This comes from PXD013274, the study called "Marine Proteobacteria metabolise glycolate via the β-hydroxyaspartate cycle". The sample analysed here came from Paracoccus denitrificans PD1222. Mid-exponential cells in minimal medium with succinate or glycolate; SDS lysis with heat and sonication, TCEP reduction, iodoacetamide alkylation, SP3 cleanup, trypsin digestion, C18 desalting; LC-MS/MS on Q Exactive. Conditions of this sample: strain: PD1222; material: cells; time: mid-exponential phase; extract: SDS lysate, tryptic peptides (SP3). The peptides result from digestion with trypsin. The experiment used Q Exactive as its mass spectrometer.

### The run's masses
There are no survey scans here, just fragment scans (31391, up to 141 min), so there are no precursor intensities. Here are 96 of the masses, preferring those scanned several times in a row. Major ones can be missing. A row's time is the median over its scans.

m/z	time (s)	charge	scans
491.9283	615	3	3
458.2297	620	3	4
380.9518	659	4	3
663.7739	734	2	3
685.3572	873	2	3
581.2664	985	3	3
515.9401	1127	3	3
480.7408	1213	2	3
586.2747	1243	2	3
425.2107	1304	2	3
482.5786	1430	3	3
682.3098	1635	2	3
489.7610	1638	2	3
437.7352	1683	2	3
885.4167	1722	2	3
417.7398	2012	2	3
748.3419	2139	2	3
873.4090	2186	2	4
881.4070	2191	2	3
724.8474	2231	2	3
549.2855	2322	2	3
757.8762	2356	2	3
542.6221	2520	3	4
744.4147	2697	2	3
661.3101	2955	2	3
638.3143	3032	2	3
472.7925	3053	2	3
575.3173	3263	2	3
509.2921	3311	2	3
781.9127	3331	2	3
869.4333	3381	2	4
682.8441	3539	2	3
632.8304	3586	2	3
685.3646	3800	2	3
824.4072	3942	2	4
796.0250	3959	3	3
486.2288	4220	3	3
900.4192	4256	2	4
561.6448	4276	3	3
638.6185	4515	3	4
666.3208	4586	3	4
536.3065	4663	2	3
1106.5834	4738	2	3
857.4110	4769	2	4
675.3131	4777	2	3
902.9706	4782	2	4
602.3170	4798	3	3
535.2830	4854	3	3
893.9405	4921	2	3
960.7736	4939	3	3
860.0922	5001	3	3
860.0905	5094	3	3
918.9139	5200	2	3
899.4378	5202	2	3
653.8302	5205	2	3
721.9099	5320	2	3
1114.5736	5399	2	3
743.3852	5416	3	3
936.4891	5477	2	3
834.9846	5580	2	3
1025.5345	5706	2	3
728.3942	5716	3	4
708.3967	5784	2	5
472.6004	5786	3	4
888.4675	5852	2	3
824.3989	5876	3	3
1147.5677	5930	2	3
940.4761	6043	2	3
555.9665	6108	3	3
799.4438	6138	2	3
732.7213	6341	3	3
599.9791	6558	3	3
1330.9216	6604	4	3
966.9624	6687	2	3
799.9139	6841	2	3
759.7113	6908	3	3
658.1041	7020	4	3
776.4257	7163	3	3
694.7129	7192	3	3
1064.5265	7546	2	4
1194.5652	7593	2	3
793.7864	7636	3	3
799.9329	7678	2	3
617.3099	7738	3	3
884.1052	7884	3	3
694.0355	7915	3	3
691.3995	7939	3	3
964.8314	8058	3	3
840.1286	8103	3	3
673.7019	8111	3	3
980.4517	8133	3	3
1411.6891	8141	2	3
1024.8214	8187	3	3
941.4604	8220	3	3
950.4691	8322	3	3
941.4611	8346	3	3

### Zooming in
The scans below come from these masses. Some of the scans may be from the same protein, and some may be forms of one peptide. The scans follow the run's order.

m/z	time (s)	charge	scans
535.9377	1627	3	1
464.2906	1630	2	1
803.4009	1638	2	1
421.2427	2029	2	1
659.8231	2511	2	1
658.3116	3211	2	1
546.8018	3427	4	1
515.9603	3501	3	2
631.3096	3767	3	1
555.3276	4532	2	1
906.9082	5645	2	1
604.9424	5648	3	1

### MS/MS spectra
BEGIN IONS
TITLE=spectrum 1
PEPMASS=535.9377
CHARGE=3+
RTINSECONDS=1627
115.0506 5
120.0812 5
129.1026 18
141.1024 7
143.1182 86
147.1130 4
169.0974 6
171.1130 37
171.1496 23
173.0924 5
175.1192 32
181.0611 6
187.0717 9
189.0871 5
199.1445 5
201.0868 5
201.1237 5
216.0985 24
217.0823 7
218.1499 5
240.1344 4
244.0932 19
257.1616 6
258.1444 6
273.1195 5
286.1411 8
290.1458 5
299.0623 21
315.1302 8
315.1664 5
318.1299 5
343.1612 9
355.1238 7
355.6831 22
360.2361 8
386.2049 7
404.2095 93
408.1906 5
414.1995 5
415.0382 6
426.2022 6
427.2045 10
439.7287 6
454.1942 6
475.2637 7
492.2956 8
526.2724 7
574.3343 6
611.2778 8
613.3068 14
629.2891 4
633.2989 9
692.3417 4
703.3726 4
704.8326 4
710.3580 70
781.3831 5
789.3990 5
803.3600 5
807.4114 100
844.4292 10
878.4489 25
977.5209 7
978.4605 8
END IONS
Leading candidate: GLSQGGEVAPPSVHDR 99%
Assignments:
115.0506	int(GG)
141.1024	int(AP-CO)
143.1182	a2
169.0974	int(AP)
171.1130	b2
175.1192	y1
187.0717	int(GE)
201.1237	int(LS)
216.0985	int(SQ)
240.1344	b3-H2O
244.0932	int(GGE)
258.1444	b3
273.1195	y2-NH3
286.1411	int(GEV)
290.1458	y2
343.1612	int(GGEV)
355.6831	y6++
386.2049	b4
404.2095	y7++
426.2022	b5-NH3
427.2045	y3
439.7287	y8++
526.2724	y4
611.2778	b7-H2O
613.3068	y5
629.2891	b7
633.2989	int(PPSVHD)
692.3417	y6-H2O
710.3580	y6
781.3831	b9-H2O
789.3990	y7-H2O
807.4114	y7
878.4489	y8
977.5209	y9

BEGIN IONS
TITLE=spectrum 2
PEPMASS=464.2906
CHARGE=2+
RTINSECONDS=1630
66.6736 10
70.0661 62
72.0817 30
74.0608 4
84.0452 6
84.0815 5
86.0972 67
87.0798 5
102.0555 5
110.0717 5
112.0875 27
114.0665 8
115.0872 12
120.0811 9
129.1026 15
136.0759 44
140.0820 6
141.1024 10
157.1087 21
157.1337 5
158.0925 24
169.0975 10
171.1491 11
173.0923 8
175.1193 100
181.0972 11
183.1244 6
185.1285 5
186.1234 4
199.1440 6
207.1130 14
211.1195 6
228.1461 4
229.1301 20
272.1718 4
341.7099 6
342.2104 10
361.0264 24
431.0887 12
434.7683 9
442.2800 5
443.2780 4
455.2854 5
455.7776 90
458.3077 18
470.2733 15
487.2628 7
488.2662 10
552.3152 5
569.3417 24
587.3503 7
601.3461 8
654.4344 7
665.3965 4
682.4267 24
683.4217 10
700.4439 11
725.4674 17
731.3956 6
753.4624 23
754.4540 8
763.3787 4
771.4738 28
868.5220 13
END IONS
Leading candidate: RALEVLAR 99%
Assignments:
72.0817	immonium V
84.0452	immonium E-H2O
86.0972	immonium L/I
102.0555	immonium E
112.0875	immonium R-NH3
157.1087	y1-H2O
157.1337	int(AL-CO)
158.0925	y1-NH3
175.1193	y1
185.1285	int(AL)
211.1195	b2-NH3
228.1461	b2
229.1301	y2-NH3
342.2104	y3-NH3
442.2800	a4
455.2854	p-H2O++
455.7776	p-NH3++
458.3077	y4
470.2733	b4
552.3152	b5-NH3
569.3417	b5
587.3503	y5
654.4344	a6
665.3965	b6-NH3
682.4267	b6
725.4674	a7
753.4624	b7
754.4540	y7-NH3
771.4738	y7

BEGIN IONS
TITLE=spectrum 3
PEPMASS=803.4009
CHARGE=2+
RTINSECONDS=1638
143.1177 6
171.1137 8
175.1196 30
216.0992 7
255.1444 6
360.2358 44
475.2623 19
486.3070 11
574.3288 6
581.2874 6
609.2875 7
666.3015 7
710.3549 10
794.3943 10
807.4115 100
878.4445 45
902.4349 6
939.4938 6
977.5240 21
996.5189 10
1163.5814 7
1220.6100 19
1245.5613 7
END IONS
Same neutral mass as scan 1, at another charge and at about the same time. Recurring here: that scan's b2, y1, y6, y7, y8 and y9.
Leading candidate: GLSQGGEVAPPSVHDR 99%
Assignments:
143.1177	a2
171.1137	b2
175.1196	y1
216.0992	int(SQ)
710.3549	y6
794.3943	p-H2O++
807.4115	y7
878.4445	y8
977.5240	y9
1163.5814	y11
1220.6100	y12

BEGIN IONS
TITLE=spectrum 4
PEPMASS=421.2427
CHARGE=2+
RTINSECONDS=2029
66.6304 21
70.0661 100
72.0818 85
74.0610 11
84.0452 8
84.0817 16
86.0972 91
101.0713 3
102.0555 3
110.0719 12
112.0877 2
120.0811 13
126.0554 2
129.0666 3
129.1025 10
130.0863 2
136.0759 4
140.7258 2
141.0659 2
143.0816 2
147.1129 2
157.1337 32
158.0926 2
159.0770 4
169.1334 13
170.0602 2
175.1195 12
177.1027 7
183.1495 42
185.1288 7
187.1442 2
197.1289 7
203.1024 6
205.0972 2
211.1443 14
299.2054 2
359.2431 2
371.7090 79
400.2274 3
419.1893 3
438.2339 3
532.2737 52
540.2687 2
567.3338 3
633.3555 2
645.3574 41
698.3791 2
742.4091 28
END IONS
Leading candidate: VPILRED 45%
Assignments:
70.0661	immonium P
72.0818	immonium V
84.0452	immonium E-H2O
86.0972	immonium L/I
102.0555	immonium E
112.0877	immonium R-NH3
169.1334	a2
183.1495	int(PI-CO)
197.1289	b2
211.1443	int(PI)
371.7090	y6++
419.1893	y3
532.2737	y4
645.3574	y5
742.4091	y6

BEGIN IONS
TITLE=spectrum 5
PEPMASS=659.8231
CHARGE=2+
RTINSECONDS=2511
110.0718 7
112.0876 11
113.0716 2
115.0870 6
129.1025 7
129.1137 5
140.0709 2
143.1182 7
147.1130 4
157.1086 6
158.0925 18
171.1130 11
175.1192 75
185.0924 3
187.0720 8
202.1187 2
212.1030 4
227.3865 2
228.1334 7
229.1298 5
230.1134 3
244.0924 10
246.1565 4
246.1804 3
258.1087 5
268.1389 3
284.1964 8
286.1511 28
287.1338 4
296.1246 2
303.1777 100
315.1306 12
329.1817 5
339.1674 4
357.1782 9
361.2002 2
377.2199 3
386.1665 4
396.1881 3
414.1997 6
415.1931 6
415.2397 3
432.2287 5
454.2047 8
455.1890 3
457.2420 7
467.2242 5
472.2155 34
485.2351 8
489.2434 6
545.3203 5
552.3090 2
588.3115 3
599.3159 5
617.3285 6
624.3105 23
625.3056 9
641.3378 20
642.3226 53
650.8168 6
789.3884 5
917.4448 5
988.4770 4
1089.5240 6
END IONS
Leading candidate: QTTAQEDLAWR 99%
Assignments:
112.0876	immonium R-NH3
129.1137	immonium R
157.1086	y1-H2O
158.0925	y1-NH3
175.1192	y1
202.1187	a2
212.1030	b2-H2O
230.1134	b2
361.2002	y2
432.2287	y3
545.3203	y4
650.8168	p-H2O++
789.3884	y6
917.4448	y7
988.4770	y8
1089.5240	y9

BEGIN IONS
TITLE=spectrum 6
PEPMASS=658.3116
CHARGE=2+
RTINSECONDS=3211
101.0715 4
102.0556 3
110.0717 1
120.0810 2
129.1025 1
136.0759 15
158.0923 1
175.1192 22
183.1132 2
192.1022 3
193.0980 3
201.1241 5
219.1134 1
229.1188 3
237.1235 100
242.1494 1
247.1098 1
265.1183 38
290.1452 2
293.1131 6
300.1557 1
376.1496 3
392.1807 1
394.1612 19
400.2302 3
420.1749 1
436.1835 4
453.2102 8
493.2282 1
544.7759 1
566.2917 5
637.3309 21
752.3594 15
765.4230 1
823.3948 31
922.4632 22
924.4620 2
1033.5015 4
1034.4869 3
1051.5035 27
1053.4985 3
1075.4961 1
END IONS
Leading candidate: TYEVADAIYDR 99%
Assignments:
102.0556	immonium E
136.0759	immonium Y
158.0923	y1-NH3
175.1192	y1
201.1241	int(EV-CO)
229.1188	int(EV)
237.1235	a2
247.1098	b2-H2O
265.1183	b2
290.1452	y2
293.1131	int(YE)
300.1557	int(EVA)
376.1496	b3-H2O
392.1807	int(YEV)
394.1612	b3
436.1835	y3-NH3
453.2102	y3
493.2282	b4
566.2917	y4
637.3309	y5
752.3594	y6
823.3948	y7
922.4632	y8
1033.5015	y9-H2O
1034.4869	y9-NH3
1051.5035	y9

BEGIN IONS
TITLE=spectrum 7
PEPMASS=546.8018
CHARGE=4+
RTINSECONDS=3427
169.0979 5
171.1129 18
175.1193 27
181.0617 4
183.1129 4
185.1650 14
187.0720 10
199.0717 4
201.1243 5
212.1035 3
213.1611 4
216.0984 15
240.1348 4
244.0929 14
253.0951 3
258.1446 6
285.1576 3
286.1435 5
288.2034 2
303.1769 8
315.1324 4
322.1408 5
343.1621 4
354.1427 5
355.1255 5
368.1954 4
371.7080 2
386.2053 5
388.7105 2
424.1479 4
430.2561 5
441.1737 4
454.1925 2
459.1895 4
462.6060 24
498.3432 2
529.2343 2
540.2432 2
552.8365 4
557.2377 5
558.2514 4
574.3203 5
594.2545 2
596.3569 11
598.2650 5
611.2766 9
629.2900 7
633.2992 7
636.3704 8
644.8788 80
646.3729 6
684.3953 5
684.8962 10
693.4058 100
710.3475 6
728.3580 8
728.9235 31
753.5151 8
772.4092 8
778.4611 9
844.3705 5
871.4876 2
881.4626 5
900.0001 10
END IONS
Against scan 1, the neutral mass is about 578.39 Da heavier. Shared peaks include scan 1's b2, b3, b4, b7 and y1. Moved by the same mass, divided by the ion's charge: that scan's y6++ to 644.8788 (y11++ here), y7++ to 693.4058 (y12++ here), y8++ to 728.9235 (y13++ here).
Leading candidate: GLSQGGEVAPPSVHDRVPILR 99%
Assignments:
169.0979	int(AP)
171.1129	b2
175.1193	y1
183.1129	int(LS-H2O)
187.0720	int(GE)
201.1243	int(LS)
216.0984	int(SQ)
240.1348	b3-H2O
244.0929	int(GGE)
253.0951	int(HD)
258.1446	b3
288.2034	y2
343.1621	int(GGEV)
368.1954	b4-H2O
386.2053	b4
430.2561	y11+++
462.6060	y12+++
498.3432	y4
552.8365	y9++
596.3569	y10++
611.2766	b7-H2O
629.2900	b7
633.2992	int(PPSVHD)
636.3704	y11-NH3++
644.8788	y11++
684.3953	y12-H2O++
684.8962	y12-NH3++
693.4058	y12++
710.3475	b8-H2O
728.3580	b8
728.9235	y13++
753.5151	y6
778.4611	y14++
871.4876	y16++
900.0001	y17++

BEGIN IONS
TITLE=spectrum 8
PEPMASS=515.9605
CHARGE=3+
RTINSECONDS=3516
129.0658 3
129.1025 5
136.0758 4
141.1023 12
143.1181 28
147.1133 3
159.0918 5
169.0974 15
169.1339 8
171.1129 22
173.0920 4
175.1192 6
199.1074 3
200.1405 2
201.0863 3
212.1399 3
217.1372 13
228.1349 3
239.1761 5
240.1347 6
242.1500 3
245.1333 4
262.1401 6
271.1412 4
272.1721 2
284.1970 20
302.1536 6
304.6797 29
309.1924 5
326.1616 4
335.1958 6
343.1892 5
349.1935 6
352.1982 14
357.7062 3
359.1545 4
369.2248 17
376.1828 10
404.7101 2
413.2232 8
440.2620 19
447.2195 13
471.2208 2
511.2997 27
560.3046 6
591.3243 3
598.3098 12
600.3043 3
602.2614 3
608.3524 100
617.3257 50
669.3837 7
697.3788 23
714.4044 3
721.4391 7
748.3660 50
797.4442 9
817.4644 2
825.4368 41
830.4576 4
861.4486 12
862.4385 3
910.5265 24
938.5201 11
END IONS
Leading candidate: WRPTGVQLPAAPPR 99%
Assignments:
141.1023	int(PA-CO)
159.0918	immonium W
169.0974	int(PA)
175.1192	y1
199.1074	int(PT)
200.1405	int(VQ-CO)
228.1349	int(VQ)
240.1347	int(PAA)
242.1500	int(QL)
262.1401	b4-H2O++
272.1721	y2
304.6797	y6++
326.1616	b2-NH3
343.1892	b2
349.1935	b6++
352.1982	y3-NH3
369.2248	y3
404.7101	b7-NH3++
413.2232	b7++
440.2620	y4
511.2997	y5
591.3243	y6-NH3
598.3098	b5
608.3524	y6
669.3837	a6
697.3788	b6
721.4391	y7
797.4442	a7
825.4368	b7
910.5265	a8
938.5201	b8
Probably mixed in: GLIMGLANDK (2+, m/z 516.28): y1 147.1133, b2 171.1129, b3 284.1970, y3 376.1828, y4 447.2195, y5 560.3046, y6 617.3257, y7 748.3660, y8 861.4486

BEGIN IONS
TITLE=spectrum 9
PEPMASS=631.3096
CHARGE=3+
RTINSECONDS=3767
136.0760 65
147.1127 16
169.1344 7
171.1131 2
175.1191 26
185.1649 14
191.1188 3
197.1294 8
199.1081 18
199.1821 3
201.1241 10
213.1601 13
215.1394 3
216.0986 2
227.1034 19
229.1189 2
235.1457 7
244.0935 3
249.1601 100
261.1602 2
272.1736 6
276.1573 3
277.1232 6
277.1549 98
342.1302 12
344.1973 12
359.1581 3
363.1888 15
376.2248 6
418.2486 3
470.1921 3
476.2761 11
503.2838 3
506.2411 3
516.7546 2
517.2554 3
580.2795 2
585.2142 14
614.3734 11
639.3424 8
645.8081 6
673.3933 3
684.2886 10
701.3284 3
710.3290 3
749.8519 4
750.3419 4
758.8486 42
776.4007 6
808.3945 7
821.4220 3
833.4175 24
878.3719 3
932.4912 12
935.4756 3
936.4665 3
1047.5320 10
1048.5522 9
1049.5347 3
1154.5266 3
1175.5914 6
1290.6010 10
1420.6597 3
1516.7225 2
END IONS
Leading candidate: IYVPEDQDVGHYLSEK 99%
Assignments:
136.0760	immonium Y
147.1127	y1
169.1344	int(VP-CO)
197.1294	int(VP)
199.1081	int(PE-CO)
201.1241	int(LS)
216.0986	int(DQ-CO)
227.1034	int(PE)
244.0935	int(DQ)
249.1601	a2
276.1573	y2
277.1549	b2
342.1302	int(PED)
363.1888	y3
376.2248	b3
470.1921	int(PEDQ)
476.2761	y4
506.2411	y13+++
639.3424	y5
645.8081	y11++
684.2886	int(PEDQDV)
701.3284	y12-H2O++
710.3290	y12++
749.8519	y13-H2O++
750.3419	y13-NH3++
758.8486	y13++
776.4007	y6
808.3945	y14++
833.4175	y7
932.4912	y8
1047.5320	y9
1175.5914	y10
1290.6010	y11
1516.7225	y13

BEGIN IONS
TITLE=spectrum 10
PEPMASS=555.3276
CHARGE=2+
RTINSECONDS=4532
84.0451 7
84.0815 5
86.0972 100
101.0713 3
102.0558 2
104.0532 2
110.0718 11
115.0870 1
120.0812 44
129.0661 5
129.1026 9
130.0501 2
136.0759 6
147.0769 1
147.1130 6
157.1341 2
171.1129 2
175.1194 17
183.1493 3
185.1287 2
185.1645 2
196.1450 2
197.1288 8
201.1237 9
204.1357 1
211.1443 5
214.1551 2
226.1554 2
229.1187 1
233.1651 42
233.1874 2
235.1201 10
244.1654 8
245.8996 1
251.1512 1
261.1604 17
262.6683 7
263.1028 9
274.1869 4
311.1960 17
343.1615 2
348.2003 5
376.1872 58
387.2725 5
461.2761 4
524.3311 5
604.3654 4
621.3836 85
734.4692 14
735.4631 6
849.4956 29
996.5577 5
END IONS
Leading candidate: LFDIPHIVR 99%
Assignments:
86.0972	immonium L/I
110.0718	immonium H
120.0812	immonium F
175.1194	y1
183.1493	int(IP-CO)
201.1237	int(DI-CO)
211.1443	int(IP)
229.1187	int(DI)
233.1651	a2
235.1201	int(PH)
251.1512	int(HI)
261.1604	b2
262.6683	y4++
263.1028	int(FD)
274.1869	y2
311.1960	y5++
376.1872	b3
387.2725	y3
524.3311	y4
621.3836	y5
734.4692	y6
849.4956	y7
996.5577	y8

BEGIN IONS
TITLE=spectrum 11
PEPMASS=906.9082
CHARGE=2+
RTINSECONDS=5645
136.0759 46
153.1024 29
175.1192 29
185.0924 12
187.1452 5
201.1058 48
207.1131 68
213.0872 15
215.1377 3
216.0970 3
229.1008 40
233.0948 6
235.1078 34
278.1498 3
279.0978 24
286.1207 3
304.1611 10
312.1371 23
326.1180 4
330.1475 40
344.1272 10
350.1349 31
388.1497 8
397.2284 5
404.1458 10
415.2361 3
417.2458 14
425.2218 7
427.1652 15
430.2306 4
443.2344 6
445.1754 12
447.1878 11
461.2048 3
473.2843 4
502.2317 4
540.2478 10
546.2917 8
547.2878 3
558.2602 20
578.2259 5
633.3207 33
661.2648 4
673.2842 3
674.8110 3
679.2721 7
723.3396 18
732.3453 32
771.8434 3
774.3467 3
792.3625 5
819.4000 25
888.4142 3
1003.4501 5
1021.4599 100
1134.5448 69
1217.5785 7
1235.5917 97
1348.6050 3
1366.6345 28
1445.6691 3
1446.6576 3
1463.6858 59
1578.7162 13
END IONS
Leading candidate: AYDPMTLDSWSELER 99%
Assignments:
136.0759	immonium Y
175.1192	y1
185.0924	int(DP-CO)
187.1452	int(TL-CO)
201.1058	int(PM-CO)
207.1131	a2
213.0872	int(DP)
215.1377	int(TL)
229.1008	int(PM)
233.0948	int(MT)
235.1078	b2
279.0978	int(YD)
304.1611	y2
312.1371	int(PMT-H2O)
330.1475	int(PMT)
344.1272	int(DPM)
350.1349	b3
417.2458	y3
443.2344	int(PMTL)
445.1754	int(DPMT)
447.1878	b4
461.2048	int(MTLD)
502.2317	y8-H2O++
546.2917	y4
558.2602	int(PMTLD)
578.2259	b5
633.3207	y5
661.2648	b6-H2O
674.8110	y11-H2O++
679.2721	b6
723.3396	y12-H2O++
732.3453	y12++
774.3467	b7-H2O
792.3625	b7
819.4000	y6
888.4142	y7-H2O
1003.4501	y8-H2O
1021.4599	y8
1134.5448	y9
1217.5785	y10-H2O
1235.5917	y10
1366.6345	y11
1445.6691	y12-H2O
1446.6576	y12-NH3
1463.6858	y12
1578.7162	y13

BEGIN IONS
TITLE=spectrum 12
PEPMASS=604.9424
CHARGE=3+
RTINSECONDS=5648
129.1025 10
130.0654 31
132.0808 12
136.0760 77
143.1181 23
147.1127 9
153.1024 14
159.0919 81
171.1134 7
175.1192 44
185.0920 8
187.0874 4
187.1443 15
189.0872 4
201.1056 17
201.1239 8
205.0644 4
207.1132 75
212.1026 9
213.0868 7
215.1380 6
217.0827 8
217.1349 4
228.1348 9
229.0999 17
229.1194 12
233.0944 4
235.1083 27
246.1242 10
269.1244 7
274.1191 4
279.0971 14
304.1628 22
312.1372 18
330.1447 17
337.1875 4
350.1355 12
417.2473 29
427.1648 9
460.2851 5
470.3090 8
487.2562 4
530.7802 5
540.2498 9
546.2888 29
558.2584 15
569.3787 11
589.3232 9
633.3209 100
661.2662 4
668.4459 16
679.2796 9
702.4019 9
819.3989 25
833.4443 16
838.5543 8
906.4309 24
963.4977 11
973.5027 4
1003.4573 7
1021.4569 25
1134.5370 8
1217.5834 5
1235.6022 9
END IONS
The same neutral mass as scan 11, in a different charge state and at about the same time. Shared peaks include scan 11's y2, y3, y4, y5, y6, y8, y9 and y10.
Leading candidate: AYDPMTLDSWSELER 99%
Assignments:
136.0760	immonium Y
159.0919	immonium W
175.1192	y1
185.0920	int(DP-CO)
187.1443	int(TL-CO)
189.0872	int(SE-CO)
201.1056	int(PM-CO)
201.1239	int(LD-CO)
207.1132	a2
213.0868	int(DP)
215.1380	int(TL)
217.0827	int(SE)
229.0999	int(PM)
229.1194	int(LD)
233.0944	int(MT)
235.1083	b2
246.1242	int(SW-CO)
274.1191	int(SW)
279.0971	int(YD)
304.1628	y2
350.1355	b3
417.2473	y3
546.2888	y4
558.2584	int(PMTLD)
633.3209	y5
661.2662	b6-H2O
679.2796	b6
819.3989	y6
906.4309	y7
1003.4573	y8-H2O
1021.4569	y8
1134.5370	y9
1217.5834	y10-H2O
1235.6022	y10

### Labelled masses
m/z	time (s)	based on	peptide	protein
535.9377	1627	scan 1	GLSQGGEVAPPSVHDR	DUF3035 domain-containing protein (A1B5K6)
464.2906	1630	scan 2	RALEVLAR	DUF3035 domain-containing protein (A1B5K6)
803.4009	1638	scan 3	GLSQGGEVAPPSVHDR	DUF3035 domain-containing protein (A1B5K6)
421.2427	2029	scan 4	VPILRED (only a guess)	DUF3035 domain-containing protein (A1B5K6), if the peptide is right
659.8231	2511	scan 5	QTTAQEDLAWR	DUF3035 domain-containing protein (A1B5K6)
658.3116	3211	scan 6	TYEVADAIYDR	Transcriptional regulator, AsnC family (A1AZR9)
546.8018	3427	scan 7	GLSQGGEVAPPSVHDRVPILR	DUF3035 domain-containing protein (A1B5K6)
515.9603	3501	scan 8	WRPTGVQLPAAPPR	DUF3035 domain-containing protein (A1B5K6)
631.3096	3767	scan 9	IYVPEDQDVGHYLSEK	Transcriptional regulator, AsnC family (A1AZR9)
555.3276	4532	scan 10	LFDIPHIVR	Transcriptional regulator, AsnC family (A1AZR9)
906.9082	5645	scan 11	AYDPMTLDSWSELER	DUF3035 domain-containing protein (A1B5K6)
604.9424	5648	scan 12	AYDPMTLDSWSELER	DUF3035 domain-containing protein (A1B5K6)

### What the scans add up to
- Scans 1, 2, 3, 5, 7, 8, 11 and 12: 6 peptides of DUF3035 domain-containing protein (Pden_2716, A1B5K6). These scans cover residues 109-119, 125-132 and 139-188 of its 190 residues. Scan 4 may belong here too.
- Scans 6, 9 and 10: 3 peptides of Transcriptional regulator, AsnC family (Pden_0651, A1AZR9). These scans cover residues 15-25 and 44-68 of its 78 residues.